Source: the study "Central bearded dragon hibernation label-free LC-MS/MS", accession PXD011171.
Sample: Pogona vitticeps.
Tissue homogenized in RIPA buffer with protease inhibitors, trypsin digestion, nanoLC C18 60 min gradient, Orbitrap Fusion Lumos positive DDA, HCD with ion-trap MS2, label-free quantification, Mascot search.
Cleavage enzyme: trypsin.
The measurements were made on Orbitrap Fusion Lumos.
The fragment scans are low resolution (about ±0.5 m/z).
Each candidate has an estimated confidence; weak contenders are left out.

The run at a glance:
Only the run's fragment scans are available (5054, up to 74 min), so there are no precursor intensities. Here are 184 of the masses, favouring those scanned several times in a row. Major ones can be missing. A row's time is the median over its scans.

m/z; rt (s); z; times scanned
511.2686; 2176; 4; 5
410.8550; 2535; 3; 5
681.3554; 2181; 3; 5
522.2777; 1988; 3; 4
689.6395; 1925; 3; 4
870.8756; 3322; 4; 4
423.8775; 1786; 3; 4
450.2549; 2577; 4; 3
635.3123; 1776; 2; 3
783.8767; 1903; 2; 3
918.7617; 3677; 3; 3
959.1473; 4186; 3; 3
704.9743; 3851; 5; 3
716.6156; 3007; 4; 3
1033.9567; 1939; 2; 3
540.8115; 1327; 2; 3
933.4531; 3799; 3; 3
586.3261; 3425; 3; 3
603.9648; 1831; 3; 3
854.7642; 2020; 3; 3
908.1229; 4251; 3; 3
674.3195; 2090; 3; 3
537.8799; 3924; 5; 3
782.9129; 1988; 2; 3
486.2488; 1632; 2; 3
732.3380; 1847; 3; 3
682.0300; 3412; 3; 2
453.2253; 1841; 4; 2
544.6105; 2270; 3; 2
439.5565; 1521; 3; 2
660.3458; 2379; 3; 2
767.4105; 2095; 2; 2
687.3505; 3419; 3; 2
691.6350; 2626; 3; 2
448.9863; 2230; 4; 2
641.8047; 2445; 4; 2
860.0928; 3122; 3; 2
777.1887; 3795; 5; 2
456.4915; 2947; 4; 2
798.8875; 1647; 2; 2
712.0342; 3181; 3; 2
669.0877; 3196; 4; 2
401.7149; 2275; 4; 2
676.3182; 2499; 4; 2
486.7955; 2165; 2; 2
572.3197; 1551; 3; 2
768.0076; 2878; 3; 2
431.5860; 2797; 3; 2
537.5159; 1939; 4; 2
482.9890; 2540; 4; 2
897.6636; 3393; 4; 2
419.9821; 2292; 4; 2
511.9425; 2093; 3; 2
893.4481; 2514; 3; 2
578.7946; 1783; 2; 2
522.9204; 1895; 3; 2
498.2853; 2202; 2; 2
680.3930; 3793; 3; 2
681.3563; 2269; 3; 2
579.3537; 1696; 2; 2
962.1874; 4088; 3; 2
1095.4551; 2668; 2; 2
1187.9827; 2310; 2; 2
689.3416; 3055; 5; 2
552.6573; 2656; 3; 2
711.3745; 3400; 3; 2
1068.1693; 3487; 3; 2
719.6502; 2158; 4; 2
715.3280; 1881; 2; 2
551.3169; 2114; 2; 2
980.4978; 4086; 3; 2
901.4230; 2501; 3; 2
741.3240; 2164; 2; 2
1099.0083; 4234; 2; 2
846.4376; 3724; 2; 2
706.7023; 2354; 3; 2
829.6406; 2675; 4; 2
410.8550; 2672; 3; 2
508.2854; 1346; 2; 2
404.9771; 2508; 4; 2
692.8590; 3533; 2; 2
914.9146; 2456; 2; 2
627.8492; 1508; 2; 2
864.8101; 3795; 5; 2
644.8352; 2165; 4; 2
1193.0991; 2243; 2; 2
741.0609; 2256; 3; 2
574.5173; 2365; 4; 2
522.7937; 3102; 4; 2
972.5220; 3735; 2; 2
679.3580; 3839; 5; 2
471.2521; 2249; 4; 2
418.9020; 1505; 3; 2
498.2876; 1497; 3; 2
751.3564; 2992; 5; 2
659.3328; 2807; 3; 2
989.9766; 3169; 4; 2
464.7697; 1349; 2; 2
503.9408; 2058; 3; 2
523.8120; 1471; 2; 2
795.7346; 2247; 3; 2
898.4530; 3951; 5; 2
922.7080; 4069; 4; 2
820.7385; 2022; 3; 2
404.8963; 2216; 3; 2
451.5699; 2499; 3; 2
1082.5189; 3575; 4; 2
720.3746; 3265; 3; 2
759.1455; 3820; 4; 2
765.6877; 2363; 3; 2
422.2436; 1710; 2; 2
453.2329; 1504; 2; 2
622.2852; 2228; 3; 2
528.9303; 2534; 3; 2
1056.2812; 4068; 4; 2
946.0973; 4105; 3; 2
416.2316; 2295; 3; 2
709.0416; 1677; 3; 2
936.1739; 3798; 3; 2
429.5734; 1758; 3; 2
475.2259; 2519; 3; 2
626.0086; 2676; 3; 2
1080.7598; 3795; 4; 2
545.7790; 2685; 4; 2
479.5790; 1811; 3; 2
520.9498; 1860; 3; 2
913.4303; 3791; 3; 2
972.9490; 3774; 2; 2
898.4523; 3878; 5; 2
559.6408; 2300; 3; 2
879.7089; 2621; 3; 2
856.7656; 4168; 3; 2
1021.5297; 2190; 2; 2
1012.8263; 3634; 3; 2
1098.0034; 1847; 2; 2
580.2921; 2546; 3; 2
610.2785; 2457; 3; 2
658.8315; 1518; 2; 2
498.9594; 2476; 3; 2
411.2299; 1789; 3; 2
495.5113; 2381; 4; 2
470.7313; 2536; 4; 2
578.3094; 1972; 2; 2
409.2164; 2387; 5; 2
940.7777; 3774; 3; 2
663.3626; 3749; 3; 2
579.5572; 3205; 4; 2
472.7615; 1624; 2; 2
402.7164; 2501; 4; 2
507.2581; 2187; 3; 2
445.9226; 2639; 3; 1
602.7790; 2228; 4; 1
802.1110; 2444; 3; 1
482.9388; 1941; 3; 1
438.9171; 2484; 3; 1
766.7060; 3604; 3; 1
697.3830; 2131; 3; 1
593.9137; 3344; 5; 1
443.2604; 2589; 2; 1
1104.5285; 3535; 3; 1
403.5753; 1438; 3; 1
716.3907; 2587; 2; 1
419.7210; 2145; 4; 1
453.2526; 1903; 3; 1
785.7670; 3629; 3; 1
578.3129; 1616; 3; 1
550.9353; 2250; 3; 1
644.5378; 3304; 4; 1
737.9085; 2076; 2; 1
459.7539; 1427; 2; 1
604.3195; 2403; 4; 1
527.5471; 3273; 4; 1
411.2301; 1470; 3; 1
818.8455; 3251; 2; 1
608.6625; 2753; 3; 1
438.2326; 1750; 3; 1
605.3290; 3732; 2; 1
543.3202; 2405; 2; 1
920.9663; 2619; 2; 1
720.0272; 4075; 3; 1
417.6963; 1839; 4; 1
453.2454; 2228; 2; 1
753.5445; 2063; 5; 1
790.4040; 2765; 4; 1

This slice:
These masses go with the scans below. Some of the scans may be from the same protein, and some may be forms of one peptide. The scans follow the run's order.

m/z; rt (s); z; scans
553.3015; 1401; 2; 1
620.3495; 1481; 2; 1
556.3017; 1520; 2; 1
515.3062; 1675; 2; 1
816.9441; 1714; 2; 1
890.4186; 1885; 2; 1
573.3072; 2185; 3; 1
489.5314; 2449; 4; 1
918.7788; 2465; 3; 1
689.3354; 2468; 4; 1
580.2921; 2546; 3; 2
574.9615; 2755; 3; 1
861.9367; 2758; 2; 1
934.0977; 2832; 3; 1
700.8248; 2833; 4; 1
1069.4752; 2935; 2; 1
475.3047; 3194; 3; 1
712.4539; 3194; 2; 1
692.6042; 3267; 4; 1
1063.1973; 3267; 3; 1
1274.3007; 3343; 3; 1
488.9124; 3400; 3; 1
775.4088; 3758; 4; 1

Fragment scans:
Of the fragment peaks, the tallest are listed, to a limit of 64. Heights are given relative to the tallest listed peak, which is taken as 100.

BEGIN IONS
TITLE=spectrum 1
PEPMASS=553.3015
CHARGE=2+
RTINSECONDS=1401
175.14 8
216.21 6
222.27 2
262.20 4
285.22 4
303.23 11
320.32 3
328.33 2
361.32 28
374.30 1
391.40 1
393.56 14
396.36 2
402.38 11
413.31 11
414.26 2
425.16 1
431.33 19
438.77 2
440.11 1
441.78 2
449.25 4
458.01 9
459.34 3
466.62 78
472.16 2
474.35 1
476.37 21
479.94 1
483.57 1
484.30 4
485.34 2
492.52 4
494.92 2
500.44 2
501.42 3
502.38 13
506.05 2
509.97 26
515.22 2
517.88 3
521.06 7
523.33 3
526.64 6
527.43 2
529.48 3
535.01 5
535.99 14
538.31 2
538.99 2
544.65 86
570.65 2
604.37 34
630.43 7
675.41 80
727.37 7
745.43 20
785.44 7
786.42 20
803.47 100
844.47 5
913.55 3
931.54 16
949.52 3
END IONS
Peak identities: {"262.20": "y2", "361.32": "y3", "476.37": "y4", "604.37": "y5", "675.41": "y6", "803.47": "y7", "402.38": "y7^2+", "509.97": "y9^2+", "303.23": "b3", "431.33": "b4", "502.38": "b5", "630.43": "b6", "745.43": "b7", "844.47": "b8", "459.34": "y4-NH3", "785.44": "y7-H2O", "786.42": "y7-NH3", "285.22": "b3-H2O", "413.31": "b4-H2O", "484.30": "b5-H2O", "727.37": "b7-H2O", "175.14": "b2 or y1", "466.62": "y8^2+ or b9^2+", "931.54": "y8 or b9", "544.65": "prec-H2O^2+"}
Peptide candidates:
1. SSKQAKDVSR (0.99)

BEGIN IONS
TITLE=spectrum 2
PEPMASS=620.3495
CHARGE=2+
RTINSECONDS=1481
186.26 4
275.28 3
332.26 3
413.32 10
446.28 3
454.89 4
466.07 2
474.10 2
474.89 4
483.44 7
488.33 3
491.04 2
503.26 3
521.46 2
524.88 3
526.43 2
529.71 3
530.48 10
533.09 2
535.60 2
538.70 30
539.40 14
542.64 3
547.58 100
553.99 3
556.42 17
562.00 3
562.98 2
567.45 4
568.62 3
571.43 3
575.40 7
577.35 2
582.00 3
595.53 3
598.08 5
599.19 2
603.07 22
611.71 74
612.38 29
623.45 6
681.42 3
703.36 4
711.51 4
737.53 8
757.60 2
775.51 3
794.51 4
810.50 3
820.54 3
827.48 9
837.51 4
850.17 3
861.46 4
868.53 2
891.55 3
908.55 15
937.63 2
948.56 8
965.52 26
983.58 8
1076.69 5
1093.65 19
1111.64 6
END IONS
Peak identities: {"275.28": "y2", "332.26": "y3", "446.28": "y4", "503.26": "y5", "827.48": "y8", "983.58": "y9", "1111.64": "y10", "556.42": "y10^2+", "413.32": "b3", "623.45": "b5", "737.53": "b6", "794.51": "b7", "908.55": "b8", "965.52": "b9", "1093.65": "b10", "547.58": "b10^2+", "810.50": "y8-NH3", "891.55": "b8-NH3", "948.56": "b9-NH3", "1076.69": "b10-NH3", "611.71": "prec-H2O^2+"}
Peptide candidates:
1. KQRPINGNGKQ (0.99)

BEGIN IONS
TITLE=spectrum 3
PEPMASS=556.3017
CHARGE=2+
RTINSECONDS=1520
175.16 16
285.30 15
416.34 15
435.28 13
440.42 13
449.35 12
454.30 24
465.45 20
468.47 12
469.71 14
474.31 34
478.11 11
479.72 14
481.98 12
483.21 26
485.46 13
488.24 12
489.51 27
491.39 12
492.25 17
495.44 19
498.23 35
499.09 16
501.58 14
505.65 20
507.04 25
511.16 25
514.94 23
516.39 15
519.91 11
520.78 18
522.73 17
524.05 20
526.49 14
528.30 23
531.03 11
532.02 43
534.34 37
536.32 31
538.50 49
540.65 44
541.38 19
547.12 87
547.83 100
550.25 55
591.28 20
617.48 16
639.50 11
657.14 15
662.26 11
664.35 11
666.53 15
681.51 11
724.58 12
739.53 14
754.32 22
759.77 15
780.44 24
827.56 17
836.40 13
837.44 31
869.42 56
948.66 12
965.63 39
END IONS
Against scan 2, this peptide measures about 128.10 Da lighter. Recurring here: that scan's y8. Moved by the same mass: scan 2's b3 to 285.30 (b2 here), b5 to 495.44 (b4 here), b7 to 666.53 (b6 here), b8 to 780.44 (b7 here), b9 to 837.44 (b8 here).
Peak identities: {"617.48": "y6", "827.56": "y8", "492.25": "y9^2+", "285.30": "b2", "495.44": "b4", "666.53": "b6", "780.44": "b7", "837.44": "b8", "965.63": "b9", "591.28": "b5-H2O", "547.12": "prec-H2O^2+"}
Peptide candidates:
1. QRPINGNGKQ (0.99)

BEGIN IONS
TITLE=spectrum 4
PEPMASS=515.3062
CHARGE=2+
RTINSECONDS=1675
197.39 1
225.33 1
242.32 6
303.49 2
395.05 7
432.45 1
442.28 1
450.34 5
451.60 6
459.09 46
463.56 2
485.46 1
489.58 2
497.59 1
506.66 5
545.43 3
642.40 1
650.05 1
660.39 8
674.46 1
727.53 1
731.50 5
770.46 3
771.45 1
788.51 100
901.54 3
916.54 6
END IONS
Peak identities: {"303.49": "y2", "545.43": "y4", "731.50": "y6", "788.51": "y7", "395.05": "y7^2+", "916.54": "y8", "459.09": "y8^2+", "242.32": "b2", "727.53": "b7", "770.46": "y7-H2O"}
Peptide candidates:
1. IKGGEIERK (0.99)

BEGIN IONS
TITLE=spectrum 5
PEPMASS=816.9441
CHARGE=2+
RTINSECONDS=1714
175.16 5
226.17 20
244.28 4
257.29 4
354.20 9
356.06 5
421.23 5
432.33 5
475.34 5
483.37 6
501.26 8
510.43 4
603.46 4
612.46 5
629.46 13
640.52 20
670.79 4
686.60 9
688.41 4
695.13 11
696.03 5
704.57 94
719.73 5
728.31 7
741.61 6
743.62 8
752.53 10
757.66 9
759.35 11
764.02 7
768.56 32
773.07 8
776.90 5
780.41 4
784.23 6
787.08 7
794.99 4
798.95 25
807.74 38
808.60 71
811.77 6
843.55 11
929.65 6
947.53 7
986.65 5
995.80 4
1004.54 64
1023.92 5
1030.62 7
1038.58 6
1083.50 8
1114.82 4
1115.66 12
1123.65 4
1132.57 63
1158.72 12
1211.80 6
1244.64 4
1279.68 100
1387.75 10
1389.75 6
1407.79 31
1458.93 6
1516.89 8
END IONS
Peak identities: {"175.16": "y1", "629.46": "y5", "728.31": "y6", "1132.57": "y10", "1389.75": "y13", "752.53": "y14^2+", "244.28": "b2", "501.26": "b5", "1004.54": "b10", "1458.93": "b14", "612.46": "y5-NH3", "1114.82": "y10-H2O", "1115.66": "y10-NH3", "686.60": "y13-H2O^2+", "226.17": "b2-H2O", "483.37": "b5-H2O", "986.65": "b10-H2O", "780.41": "a8", "807.74": "prec-H2O^2+"}
Peptide candidates:
1. ENGISPLPPVNSPRR (0.60)

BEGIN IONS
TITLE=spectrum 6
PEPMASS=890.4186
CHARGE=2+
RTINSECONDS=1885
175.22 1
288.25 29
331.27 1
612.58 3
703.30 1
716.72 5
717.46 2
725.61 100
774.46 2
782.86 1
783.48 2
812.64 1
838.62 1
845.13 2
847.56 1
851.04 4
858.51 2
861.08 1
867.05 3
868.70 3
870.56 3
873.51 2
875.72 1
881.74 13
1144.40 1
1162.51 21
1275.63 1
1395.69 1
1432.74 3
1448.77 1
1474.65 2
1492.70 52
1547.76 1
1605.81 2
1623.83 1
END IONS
Peak identities: {"175.22": "y1", "288.25": "y2", "612.58": "y11^2+", "725.61": "y13^2+", "331.27": "b3", "1492.70": "b14", "1605.81": "b15", "1432.74": "y13-NH3", "1474.65": "b14-H2O", "881.74": "prec-H2O^2+"}
Peptide candidates:
1. SKDPEC[Carbamidomethyl]TSSTRAGDLR (0.90)

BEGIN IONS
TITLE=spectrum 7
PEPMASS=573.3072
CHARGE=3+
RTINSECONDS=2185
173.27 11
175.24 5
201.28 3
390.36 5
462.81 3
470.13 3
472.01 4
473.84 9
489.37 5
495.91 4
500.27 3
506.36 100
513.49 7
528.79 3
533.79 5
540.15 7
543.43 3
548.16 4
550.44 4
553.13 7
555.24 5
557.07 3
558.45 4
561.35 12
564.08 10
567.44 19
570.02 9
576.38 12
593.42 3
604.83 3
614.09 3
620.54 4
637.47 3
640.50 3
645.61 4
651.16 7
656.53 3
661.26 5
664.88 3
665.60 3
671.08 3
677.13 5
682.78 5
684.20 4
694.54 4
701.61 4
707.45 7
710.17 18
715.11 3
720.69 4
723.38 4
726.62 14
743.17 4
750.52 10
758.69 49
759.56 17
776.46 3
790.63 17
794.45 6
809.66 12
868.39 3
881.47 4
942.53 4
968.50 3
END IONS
Peak identities: {"175.24": "y1", "390.36": "y4", "489.37": "y5", "576.38": "y6", "707.45": "y7", "794.45": "y8", "881.47": "y9", "968.50": "y10", "201.28": "b2", "750.52": "b7", "462.81": "b9^2+", "506.36": "b10^2+", "664.88": "b13^2+", "776.46": "y8-H2O", "173.27": "a2", "567.44": "prec-H2O^3+"}
Peptide candidates:
1. SLPRPAKSSSMSVTGGR (0.99)

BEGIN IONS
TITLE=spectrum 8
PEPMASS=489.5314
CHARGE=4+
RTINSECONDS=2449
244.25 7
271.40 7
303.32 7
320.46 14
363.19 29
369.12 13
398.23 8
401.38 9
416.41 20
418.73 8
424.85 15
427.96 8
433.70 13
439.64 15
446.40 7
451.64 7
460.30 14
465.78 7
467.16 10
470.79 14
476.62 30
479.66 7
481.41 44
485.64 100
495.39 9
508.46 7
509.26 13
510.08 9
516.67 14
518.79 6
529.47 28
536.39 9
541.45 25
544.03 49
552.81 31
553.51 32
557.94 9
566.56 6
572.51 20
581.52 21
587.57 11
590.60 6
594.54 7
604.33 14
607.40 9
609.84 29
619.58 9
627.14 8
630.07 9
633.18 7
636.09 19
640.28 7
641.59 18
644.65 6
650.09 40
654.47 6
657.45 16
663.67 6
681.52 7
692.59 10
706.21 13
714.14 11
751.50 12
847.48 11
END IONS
Peak identities: {"303.32": "y2", "416.41": "y3", "529.47": "y4", "657.45": "y5", "518.79": "y8^2+", "587.57": "y9^2+", "654.47": "b5", "460.30": "b7^2+", "581.52": "b9^2+", "650.09": "b10^2+", "714.14": "b11^2+"}
Peptide candidates:
1. KLRQQQHLEHQLLQR (0.99)

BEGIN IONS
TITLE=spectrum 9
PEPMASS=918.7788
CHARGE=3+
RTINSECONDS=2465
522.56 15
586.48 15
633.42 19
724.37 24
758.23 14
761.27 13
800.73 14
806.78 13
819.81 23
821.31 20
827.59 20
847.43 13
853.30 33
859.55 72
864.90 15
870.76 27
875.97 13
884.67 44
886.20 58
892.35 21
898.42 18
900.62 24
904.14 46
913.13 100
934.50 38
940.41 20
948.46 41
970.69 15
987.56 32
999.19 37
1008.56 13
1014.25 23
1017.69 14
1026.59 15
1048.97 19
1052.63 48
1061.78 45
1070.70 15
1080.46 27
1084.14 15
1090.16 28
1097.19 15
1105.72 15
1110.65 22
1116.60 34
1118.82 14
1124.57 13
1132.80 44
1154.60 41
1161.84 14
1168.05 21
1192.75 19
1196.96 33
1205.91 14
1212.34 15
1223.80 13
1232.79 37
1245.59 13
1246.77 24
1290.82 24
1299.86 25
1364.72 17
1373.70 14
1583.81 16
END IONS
Peak identities: {"633.42": "y7", "859.55": "y9", "987.56": "y10", "1116.60": "y11", "1245.59": "y12", "1373.70": "y13", "1583.81": "y15", "934.50": "y17^2+", "999.19": "y18^2+", "1205.91": "y22^2+", "758.23": "b7", "522.56": "b9^2+", "586.48": "b10^2+", "819.81": "b14^2+", "884.67": "b15^2+", "948.46": "b16^2+", "1061.78": "b18^2+", "1097.19": "b19^2+", "1132.80": "b20^2+", "1168.05": "b21^2+", "1196.96": "b22^2+", "1290.82": "b24^2+", "1026.59": "b9-NH3", "1154.60": "b10-NH3", "1052.63": "b18-H2O^2+", "913.13": "prec-H2O^3+"}
Peptide candidates:
1. SWAAGREERQPLQEEQPEAAAGTSR (0.99)

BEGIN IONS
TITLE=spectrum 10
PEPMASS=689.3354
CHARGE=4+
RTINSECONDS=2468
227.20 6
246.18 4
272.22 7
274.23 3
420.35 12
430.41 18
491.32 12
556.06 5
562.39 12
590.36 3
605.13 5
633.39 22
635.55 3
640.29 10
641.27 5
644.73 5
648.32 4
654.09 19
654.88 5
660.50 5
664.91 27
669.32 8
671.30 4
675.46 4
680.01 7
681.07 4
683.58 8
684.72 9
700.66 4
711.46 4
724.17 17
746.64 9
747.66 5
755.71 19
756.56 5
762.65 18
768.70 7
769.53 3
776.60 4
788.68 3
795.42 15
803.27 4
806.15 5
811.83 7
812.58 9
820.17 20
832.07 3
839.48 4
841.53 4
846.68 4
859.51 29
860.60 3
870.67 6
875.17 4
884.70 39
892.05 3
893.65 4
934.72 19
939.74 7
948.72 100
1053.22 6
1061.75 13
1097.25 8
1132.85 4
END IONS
The same neutral mass as scan 9, at another charge and at about the same time. The peaks in common include that scan's b14^2+, b15^2+, b16^2+, b18^2+, b19^2+, y7, y9 and y17^2+.
Peak identities: {"420.35": "y4", "491.32": "y5", "562.39": "y6", "633.39": "y7", "859.51": "y9", "430.41": "y9^2+", "934.72": "y17^2+", "274.23": "b2", "820.17": "b14^2+", "884.70": "b15^2+", "948.72": "b16^2+", "1061.75": "b18^2+", "1097.25": "b19^2+", "841.53": "y9-H2O", "746.64": "b13-H2O^2+", "860.60": "y9 13C"}
Peptide candidates:
1. SWAAGREERQPLQEEQPEAAAGTSR (0.99)

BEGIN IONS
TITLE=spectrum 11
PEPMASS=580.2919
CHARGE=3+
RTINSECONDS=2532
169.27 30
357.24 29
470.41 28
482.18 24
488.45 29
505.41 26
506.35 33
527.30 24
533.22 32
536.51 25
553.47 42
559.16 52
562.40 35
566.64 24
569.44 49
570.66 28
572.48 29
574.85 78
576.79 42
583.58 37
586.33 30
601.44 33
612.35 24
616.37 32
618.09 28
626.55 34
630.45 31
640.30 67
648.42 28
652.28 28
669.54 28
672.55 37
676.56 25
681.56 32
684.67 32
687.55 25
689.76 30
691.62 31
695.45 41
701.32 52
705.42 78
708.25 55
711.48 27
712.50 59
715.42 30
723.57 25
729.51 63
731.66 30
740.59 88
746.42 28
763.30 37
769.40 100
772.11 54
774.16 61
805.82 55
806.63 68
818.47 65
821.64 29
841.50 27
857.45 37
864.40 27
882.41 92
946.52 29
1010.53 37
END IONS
Peak identities: {"482.18": "y3", "569.44": "y4", "640.30": "y5", "769.40": "y6", "882.41": "y7", "1010.53": "y8", "562.40": "y9^2+", "626.55": "y10^2+", "740.59": "y12^2+", "805.82": "y13^2+", "616.37": "b5", "729.51": "b6", "857.45": "b7", "470.41": "b4-H2O", "711.48": "b6-H2O"}
Peptide candidates:
1. KMVEQLKIEASM[Oxidation]C[Carbamidomethyl]R (0.99)

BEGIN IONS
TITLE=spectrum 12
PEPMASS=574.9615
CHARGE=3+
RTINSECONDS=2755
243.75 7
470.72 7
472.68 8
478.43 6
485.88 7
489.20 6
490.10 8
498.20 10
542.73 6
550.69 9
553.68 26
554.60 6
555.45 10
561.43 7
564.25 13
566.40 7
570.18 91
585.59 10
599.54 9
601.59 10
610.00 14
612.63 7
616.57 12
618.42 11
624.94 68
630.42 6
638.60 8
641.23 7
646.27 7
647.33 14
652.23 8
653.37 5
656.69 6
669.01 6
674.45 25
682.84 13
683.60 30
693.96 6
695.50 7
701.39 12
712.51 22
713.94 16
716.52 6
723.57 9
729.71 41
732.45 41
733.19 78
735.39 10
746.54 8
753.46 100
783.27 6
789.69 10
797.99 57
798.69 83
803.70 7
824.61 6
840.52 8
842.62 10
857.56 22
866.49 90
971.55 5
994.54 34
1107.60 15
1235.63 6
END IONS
Compared with scan 11, the neutral mass is about 15.99 Da lighter. Shared peaks include that scan's b5, b6 and b7. Shifted by that mass, divided by the ion's charge: scan 11's y6 to 753.46, y7 to 866.49, y8 to 994.54, y10^2+ to 618.42, y12^2+ to 732.45.
Peak identities: {"753.46": "y6", "866.49": "y7", "994.54": "y8", "498.20": "y8^2+", "1107.60": "y9", "1235.63": "y10", "618.42": "y10^2+", "682.84": "y11^2+", "732.45": "y12^2+", "797.99": "y13^2+", "616.57": "b5", "729.71": "b6", "857.56": "b7", "485.88": "b8^2+", "550.69": "b9^2+", "735.39": "y6-H2O", "723.57": "y12-H2O^2+", "599.54": "b5-NH3", "712.51": "b6-NH3"}
Peptide candidates:
1. KMVEQLKIEASMC[Carbamidomethyl]R (0.99)

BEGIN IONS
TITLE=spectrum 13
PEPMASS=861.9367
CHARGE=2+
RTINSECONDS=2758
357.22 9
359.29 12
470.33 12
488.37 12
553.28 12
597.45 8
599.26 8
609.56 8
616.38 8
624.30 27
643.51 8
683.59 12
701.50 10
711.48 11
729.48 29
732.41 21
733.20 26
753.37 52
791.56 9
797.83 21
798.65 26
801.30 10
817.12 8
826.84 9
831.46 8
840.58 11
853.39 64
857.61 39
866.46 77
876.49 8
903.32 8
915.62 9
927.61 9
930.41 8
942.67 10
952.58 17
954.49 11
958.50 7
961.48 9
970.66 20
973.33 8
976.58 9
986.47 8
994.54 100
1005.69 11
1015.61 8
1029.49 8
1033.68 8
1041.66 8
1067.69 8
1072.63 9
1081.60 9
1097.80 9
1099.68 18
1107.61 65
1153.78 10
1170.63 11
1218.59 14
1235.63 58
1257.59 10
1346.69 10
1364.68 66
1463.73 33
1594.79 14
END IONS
Same neutral mass as scan 12, at another charge and at about the same time. The peaks in common include scan 12's b6, b7, y6, y7, y8, y9, y10 and y12^2+.
Peak identities: {"553.28": "y4", "624.30": "y5", "753.37": "y6", "866.46": "y7", "994.54": "y8", "1107.61": "y9", "1235.63": "y10", "1364.68": "y11", "1463.73": "y12", "732.41": "y12^2+", "1594.79": "y13", "359.29": "b3", "488.37": "b4", "616.38": "b5", "729.48": "b6", "857.61": "b7", "970.66": "b8", "1099.68": "b9", "1170.63": "b10", "976.58": "y8-H2O", "609.56": "y10-H2O^2+", "1346.69": "y11-H2O", "470.33": "b4-H2O", "599.26": "b5-NH3", "711.48": "b6-H2O", "840.58": "b7-NH3", "952.58": "b8-H2O", "1081.60": "b9-H2O", "1153.78": "b10-NH3", "701.50": "a6", "942.67": "a8", "853.39": "prec-H2O^2+"}
Peptide candidates:
1. KMVEQLKIEASMC[Carbamidomethyl]R (0.99)

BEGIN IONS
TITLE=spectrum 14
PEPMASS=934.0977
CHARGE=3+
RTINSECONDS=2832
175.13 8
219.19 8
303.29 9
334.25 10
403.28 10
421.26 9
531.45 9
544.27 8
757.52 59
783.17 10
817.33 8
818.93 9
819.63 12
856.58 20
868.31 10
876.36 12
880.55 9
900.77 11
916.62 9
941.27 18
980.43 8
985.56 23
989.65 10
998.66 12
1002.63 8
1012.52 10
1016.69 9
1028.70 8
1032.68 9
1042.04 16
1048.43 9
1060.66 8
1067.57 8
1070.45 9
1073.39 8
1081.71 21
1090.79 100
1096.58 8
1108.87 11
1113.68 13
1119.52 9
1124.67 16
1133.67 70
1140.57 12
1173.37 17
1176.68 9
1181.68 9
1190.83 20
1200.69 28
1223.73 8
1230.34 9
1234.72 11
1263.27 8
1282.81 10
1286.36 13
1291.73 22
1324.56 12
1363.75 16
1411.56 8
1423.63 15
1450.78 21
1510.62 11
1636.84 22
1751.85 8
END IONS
Peak identities: {"175.13": "y1", "303.29": "y2", "531.45": "y4", "757.52": "y6", "856.58": "y7", "985.56": "y8", "1113.68": "y9", "1200.69": "y10", "1363.75": "y11", "1450.78": "y12", "1636.84": "y14", "818.93": "y14^2+", "1751.85": "y15", "941.27": "y16^2+", "998.66": "y17^2+", "1042.04": "y18^2+", "1090.79": "y19^2+", "1133.67": "y20^2+", "1190.83": "y21^2+", "1291.73": "y23^2+", "219.19": "b2", "334.25": "b3", "421.26": "b4", "1096.58": "y9-NH3", "989.65": "y17-H2O^2+", "1081.71": "y19-H2O^2+", "1181.68": "y21-H2O^2+", "1282.81": "y23-H2O^2+", "403.28": "b4-H2O or b8^2+", "876.36": "y15^2+ or b24^3+"}
Peptide candidates:
1. FADSLSPSDEDGESYSKEVPEVEKR (0.99)

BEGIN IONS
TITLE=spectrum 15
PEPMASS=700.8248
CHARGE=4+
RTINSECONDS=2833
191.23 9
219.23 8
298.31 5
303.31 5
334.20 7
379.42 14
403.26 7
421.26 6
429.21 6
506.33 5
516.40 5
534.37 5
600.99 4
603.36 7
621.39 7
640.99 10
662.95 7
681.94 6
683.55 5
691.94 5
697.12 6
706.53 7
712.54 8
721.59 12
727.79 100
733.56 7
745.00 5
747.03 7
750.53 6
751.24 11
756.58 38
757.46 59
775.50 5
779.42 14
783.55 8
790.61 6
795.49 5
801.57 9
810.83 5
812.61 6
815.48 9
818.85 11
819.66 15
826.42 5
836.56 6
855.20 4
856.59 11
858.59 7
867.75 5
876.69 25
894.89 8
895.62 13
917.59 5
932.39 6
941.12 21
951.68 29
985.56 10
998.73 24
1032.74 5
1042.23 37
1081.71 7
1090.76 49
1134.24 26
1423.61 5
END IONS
Same neutral mass as scan 14, at another charge and at about the same time. The peaks in common include that scan's y6, y7, y8, y14^2+, y16^2+, y17^2+, y18^2+ and y19^2+.
Peak identities: {"303.31": "y2", "757.46": "y6", "379.42": "y6^2+", "856.59": "y7", "985.56": "y8", "600.99": "y10^2+", "790.61": "y13^2+", "818.85": "y14^2+", "876.69": "y15^2+", "941.12": "y16^2+", "998.73": "y17^2+", "1042.23": "y18^2+", "1090.76": "y19^2+", "727.79": "y19^3+", "1134.24": "y20^2+", "756.58": "y20^3+", "219.23": "b2", "334.20": "b3", "421.26": "b4", "534.37": "b5", "621.39": "b6", "721.59": "y19-H2O^3+", "603.36": "b6-H2O", "191.23": "a2", "506.33": "a5"}
Peptide candidates:
1. FADSLSPSDEDGESYSKEVPEVEKR (0.99)

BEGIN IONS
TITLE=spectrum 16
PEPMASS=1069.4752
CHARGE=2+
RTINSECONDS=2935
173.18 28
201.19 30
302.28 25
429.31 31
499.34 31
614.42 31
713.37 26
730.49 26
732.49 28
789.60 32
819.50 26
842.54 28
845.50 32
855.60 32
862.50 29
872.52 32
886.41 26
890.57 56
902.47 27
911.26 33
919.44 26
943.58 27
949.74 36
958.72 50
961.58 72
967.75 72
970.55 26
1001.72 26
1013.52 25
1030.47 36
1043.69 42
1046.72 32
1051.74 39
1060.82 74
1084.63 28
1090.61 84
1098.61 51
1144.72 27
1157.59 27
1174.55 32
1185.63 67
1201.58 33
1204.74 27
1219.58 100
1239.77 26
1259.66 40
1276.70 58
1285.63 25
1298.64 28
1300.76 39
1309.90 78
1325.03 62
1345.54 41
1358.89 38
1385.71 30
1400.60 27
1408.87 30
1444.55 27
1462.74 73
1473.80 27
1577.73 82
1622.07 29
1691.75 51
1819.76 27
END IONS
Peak identities: {"862.50": "y6", "919.44": "y7", "429.31": "b4", "732.49": "b7", "819.50": "b8", "890.57": "b9", "961.58": "b10", "1090.61": "b11", "1219.58": "b12", "1276.70": "b13", "1462.74": "b14", "1577.73": "b15", "789.60": "b15^2+", "1691.75": "b16", "902.47": "y7-NH3", "1030.47": "y8-H2O", "872.52": "b9-H2O", "943.58": "b10-H2O", "1201.58": "b12-H2O", "1259.66": "b13-NH3", "1819.76": "y16-H2O or b17", "1060.82": "prec-H2O^2+"}
Peptide candidates:
1. KTAKESSSAAEEGWDNQNW (0.99)

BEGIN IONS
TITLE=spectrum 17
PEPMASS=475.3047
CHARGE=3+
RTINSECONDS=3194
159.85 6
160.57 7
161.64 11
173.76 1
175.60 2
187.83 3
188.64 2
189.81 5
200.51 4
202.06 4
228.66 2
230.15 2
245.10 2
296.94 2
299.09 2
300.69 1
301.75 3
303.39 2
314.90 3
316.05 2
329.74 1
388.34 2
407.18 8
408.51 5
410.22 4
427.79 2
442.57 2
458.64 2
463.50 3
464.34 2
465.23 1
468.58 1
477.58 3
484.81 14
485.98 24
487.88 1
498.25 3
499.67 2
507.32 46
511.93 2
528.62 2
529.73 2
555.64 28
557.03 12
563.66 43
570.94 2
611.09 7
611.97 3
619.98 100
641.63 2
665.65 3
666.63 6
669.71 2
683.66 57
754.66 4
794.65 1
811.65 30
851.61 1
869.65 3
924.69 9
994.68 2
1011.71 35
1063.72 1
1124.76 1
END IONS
Peak identities: {"484.81": "y4", "555.64": "y5", "683.66": "y6", "811.65": "y7", "924.69": "y8", "1011.71": "y9", "869.65": "b8"}
Peptide candidates:
1. SVLISLKQAPLVR (0.95)

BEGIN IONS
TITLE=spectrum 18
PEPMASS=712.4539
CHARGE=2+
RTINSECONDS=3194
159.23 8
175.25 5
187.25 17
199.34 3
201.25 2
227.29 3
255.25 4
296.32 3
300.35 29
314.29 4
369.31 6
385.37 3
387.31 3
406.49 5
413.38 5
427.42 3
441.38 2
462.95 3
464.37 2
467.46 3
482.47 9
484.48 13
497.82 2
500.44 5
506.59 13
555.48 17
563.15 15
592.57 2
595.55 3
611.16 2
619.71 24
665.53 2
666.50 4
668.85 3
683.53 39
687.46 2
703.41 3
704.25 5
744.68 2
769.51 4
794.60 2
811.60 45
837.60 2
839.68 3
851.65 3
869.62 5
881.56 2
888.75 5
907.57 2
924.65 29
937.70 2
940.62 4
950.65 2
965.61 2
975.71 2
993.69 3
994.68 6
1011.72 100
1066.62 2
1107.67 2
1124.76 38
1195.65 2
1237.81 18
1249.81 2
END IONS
The same neutral mass as scan 17, in a different charge state and at about the same time. Recurring here: scan 17's b8, y4, y5, y6, y7, y8 and y9.
Peak identities: {"175.25": "y1", "387.31": "y3", "484.48": "y4", "555.48": "y5", "683.53": "y6", "811.60": "y7", "406.49": "y7^2+", "924.65": "y8", "462.95": "y8^2+", "1011.72": "y9", "506.59": "y9^2+", "1124.76": "y10", "563.15": "y10^2+", "1237.81": "y11", "619.71": "y11^2+", "187.25": "b2", "300.35": "b3", "413.38": "b4", "500.44": "b5", "869.62": "b8", "940.62": "b9", "1249.81": "b12", "369.31": "y3-H2O", "467.46": "y4-NH3", "665.53": "y6-H2O", "666.50": "y6-NH3", "794.60": "y7-NH3", "907.57": "y8-NH3", "993.69": "y9-H2O", "994.68": "y9-NH3", "482.47": "b5-H2O", "595.55": "b6-H2O", "851.65": "b8-H2O", "159.23": "a2", "385.37": "a4"}
Peptide candidates:
1. SVLISLKQAPLVR (0.99)

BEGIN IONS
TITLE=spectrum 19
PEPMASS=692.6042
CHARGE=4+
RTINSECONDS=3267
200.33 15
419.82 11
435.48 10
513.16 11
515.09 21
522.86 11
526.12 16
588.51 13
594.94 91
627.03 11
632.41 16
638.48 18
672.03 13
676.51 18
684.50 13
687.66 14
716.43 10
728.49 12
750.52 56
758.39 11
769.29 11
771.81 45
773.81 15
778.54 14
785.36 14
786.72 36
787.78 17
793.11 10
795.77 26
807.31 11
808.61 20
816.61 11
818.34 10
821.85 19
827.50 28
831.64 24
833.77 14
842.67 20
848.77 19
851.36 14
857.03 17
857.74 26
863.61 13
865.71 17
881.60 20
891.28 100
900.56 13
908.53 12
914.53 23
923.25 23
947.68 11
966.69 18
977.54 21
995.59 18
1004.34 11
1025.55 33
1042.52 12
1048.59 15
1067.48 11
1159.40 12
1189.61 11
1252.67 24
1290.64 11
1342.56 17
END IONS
Peak identities: {"435.48": "y3", "827.50": "y7", "914.53": "y8", "1042.52": "y9", "1189.61": "y10", "1290.64": "y11", "923.25": "y16^2+", "795.77": "y21^3+", "857.03": "y23^3+", "200.33": "b2", "863.61": "b16^2+", "1025.55": "y9-NH3", "977.54": "b10-NH3", "778.54": "y13-H2O^2+ or b22^3+"}
Peptide candidates:
1. AQPSPKISNAISPWTFQSPASHPYR (0.90)

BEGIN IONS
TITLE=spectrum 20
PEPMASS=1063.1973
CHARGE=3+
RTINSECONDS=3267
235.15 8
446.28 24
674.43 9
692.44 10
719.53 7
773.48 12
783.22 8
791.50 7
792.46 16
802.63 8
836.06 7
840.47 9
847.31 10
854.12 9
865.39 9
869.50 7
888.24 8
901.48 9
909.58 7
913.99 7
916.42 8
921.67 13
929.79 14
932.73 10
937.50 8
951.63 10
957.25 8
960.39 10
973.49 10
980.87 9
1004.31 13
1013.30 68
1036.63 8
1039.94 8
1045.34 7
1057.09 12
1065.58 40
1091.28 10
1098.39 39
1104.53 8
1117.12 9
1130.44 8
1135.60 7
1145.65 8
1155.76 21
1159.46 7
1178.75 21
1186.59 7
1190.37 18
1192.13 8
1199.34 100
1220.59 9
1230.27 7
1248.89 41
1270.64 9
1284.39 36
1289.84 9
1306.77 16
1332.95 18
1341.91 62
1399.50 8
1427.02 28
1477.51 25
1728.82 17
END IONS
Peak identities: {"446.28": "y4", "792.46": "y7", "921.67": "y8", "1065.58": "y10", "1178.75": "y11", "1306.77": "y12", "1728.82": "y16", "865.39": "y16^2+", "1013.30": "y19^2+", "1098.39": "y21^2+", "1155.76": "y22^2+", "1199.34": "y23^2+", "1248.89": "y24^2+", "1284.39": "y25^2+", "1341.91": "y26^2+", "1427.02": "y28^2+", "951.63": "y28^3+", "1477.51": "y29^2+", "1039.94": "y30^3+", "235.15": "b2", "692.44": "b7", "791.50": "b8", "802.63": "b17^2+", "980.87": "b29^3+", "1332.95": "y26-H2O^2+", "674.43": "b7-H2O", "773.48": "b8-H2O", "1145.65": "b12-H2O", "1135.60": "a12", "932.73": "b19-H2O^2+ or y27^3+", "1190.37": "y23-H2O^2+ or b24-NH3^2+"}
Peptide candidates:
1. AYTGLDAVSDGLPAKGSYDQIGSEAFKPTTK (0.99)

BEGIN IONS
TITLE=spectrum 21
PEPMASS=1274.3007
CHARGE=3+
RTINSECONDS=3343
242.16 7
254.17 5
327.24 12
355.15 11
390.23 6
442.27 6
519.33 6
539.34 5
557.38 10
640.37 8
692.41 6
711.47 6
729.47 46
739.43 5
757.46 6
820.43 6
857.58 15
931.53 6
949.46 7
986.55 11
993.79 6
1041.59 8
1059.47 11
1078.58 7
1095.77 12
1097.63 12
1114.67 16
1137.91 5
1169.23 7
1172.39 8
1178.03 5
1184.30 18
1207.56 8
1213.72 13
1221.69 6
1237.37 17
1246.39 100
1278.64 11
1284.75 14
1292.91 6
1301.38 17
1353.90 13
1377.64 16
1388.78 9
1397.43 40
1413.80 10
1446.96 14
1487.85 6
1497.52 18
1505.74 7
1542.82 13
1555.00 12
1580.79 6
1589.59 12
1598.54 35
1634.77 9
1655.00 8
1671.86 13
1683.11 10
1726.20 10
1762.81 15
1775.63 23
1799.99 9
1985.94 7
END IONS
Peak identities: {"390.23": "y4", "519.33": "y5", "729.47": "y7", "857.58": "y8", "986.55": "y9", "1114.67": "y10", "1213.72": "y11", "1284.75": "y12", "1413.80": "y13", "1542.82": "y14", "1671.86": "y15", "1799.99": "y16", "1985.94": "y18", "993.79": "y18^2+", "1095.77": "y20^2+", "1169.23": "y21^2+", "1246.39": "y23^2+", "1353.90": "y25^2+", "1397.43": "y26^2+", "1446.96": "y27^2+", "1497.52": "y28^2+", "1555.00": "y29^2+", "1598.54": "y30^2+", "1655.00": "y31^2+", "1775.63": "y34^2+", "1184.30": "y34^3+", "1221.69": "y35^3+", "711.47": "y7-H2O", "1237.37": "y23-H2O^2+", "1301.38": "y24-H2O^2+", "254.17": "b3-H2O", "1097.63": "b12-H2O or y10-NH3"}
Peptide candidates:
1. ASLPSGISDTVSSQPGFGFGEKEEEAVQEKPLEATAK (0.99)

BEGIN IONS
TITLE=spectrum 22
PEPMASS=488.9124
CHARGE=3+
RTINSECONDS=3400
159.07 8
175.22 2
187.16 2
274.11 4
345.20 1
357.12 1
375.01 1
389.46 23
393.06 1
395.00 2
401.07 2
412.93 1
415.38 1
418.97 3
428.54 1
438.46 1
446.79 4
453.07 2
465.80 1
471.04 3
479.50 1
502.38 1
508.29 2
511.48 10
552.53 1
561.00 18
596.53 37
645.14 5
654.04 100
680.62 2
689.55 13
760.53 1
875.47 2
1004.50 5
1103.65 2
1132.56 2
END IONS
Peak identities: {"389.46": "y5^2+", "446.79": "y6^2+", "511.48": "y7^2+", "561.00": "y8^2+", "596.53": "y9^2+", "654.04": "y10^2+", "689.55": "y11^2+", "274.11": "b3", "401.07": "b8^2+", "875.47": "y6-NH3", "1004.50": "y7-NH3"}
Peptide candidates:
1. SADAVEDLRWFR (0.99)

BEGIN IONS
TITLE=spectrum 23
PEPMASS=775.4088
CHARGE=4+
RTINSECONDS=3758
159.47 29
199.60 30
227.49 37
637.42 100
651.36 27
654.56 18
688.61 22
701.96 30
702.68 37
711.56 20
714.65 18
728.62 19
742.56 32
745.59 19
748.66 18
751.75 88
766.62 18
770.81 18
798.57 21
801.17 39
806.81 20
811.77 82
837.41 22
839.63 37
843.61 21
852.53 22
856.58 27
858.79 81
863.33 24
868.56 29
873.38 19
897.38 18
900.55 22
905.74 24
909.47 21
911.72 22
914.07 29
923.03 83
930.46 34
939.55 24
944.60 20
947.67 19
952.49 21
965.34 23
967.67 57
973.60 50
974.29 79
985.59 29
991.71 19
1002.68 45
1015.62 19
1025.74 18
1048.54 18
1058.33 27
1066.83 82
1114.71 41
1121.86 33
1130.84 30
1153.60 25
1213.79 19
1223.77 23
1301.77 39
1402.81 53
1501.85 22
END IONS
Peak identities: {"688.61": "y6", "1002.68": "y8", "1301.77": "y11", "1402.81": "y12", "701.96": "y12^2+", "1501.85": "y13", "751.75": "y13^2+", "801.17": "y14^2+", "923.03": "y16^2+", "973.60": "y17^2+", "1066.83": "y18^2+", "1130.84": "y19^2+", "227.49": "b2", "654.56": "b6", "711.56": "b7", "839.63": "b8", "967.67": "b9", "1153.60": "b10", "798.57": "y7-H2O", "985.59": "y8-NH3", "914.07": "y16-H2O^2+", "637.42": "b6-NH3", "939.55": "a9", "858.79": "y15^2+ or y22^3+"}
Peptide candidates:
1. LLLADQGQQWTEDVVTGEIWQKGDLKK (0.99)

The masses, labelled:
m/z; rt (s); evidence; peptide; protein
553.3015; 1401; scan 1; SSKQAKDVSR; CLTA
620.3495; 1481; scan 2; KQRPINGNGKQ; GSTP1
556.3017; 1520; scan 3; QRPINGNGKQ; GSTP1
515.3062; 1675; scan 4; IKGGEIERK; NRGN
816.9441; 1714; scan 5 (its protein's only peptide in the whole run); ENGISPLPPVNSPRR (uncertain); GLI3, if the peptide is right (rests on one peptide)
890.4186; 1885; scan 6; SKDPEC[Carbamidomethyl]TSSTRAGDLR; NRGN
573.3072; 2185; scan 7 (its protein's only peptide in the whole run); SLPRPAKSSSMSVTGGR; NAV1 (rests on one peptide)
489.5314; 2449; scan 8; KLRQQQHLEHQLLQR; VGF
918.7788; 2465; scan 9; SWAAGREERQPLQEEQPEAAAGTSR; VGF
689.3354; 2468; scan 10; SWAAGREERQPLQEEQPEAAAGTSR; VGF
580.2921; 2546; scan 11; KMVEQLKIEASM[Oxidation]C[Carbamidomethyl]R; GNG3
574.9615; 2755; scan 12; KMVEQLKIEASMC[Carbamidomethyl]R; GNG3
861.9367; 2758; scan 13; KMVEQLKIEASMC[Carbamidomethyl]R; GNG3
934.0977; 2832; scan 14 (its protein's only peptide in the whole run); FADSLSPSDEDGESYSKEVPEVEKR; PENK (rests on one peptide)
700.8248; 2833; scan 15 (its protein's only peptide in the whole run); FADSLSPSDEDGESYSKEVPEVEKR; PENK (rests on one peptide)
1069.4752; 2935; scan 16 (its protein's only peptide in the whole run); KTAKESSSAAEEGWDNQNW; ARFGAP1 (rests on one peptide)
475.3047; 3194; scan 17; SVLISLKQAPLVR; CLTA
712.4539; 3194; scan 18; SVLISLKQAPLVR; CLTA
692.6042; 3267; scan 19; AQPSPKISNAISPWTFQSPASHPYR; VGF
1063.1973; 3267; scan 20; AYTGLDAVSDGLPAKGSYDQIGSEAFKPTTK; RTN4
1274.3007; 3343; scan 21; ASLPSGISDTVSSQPGFGFGEKEEEAVQEKPLEATAK; RTN4
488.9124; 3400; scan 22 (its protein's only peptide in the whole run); SADAVEDLRWFR; PACSIN2 (rests on one peptide)
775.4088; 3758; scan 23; LLLADQGQQWTEDVVTGEIWQKGDLKK; GSTP1

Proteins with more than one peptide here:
- Scans 1, 17 and 18: 2 peptides of Clathrin light chain (CLTA, A0A6J0TEV2). These scans cover residues 194-203 and 206-218 of its 218 residues.
- Scans 2, 3 and 23: 3 peptides of Glutathione S-transferase (GSTP1, A0A6J0TKK6). These scans cover residues 21-47 and 201-211 of its 211 residues.
- Scans 4 and 6: 2 peptides of Neurogranin (NRGN, A0A6J0V4Q9). These scans cover residues 46-70 of its 73 residues.
- Scans 8, 9, 10 and 19: 3 peptides of Neurosecretory protein VGF (VGF, A0A6J0TCD3). These scans cover residues 208-232, 302-316 and 546-570 of its 610 residues.
- Scans 20 and 21: 2 peptides of Reticulon (RTN4, A0ABM5FDJ8). These scans cover residues 417-447 and 910-946 of its 1355 residues.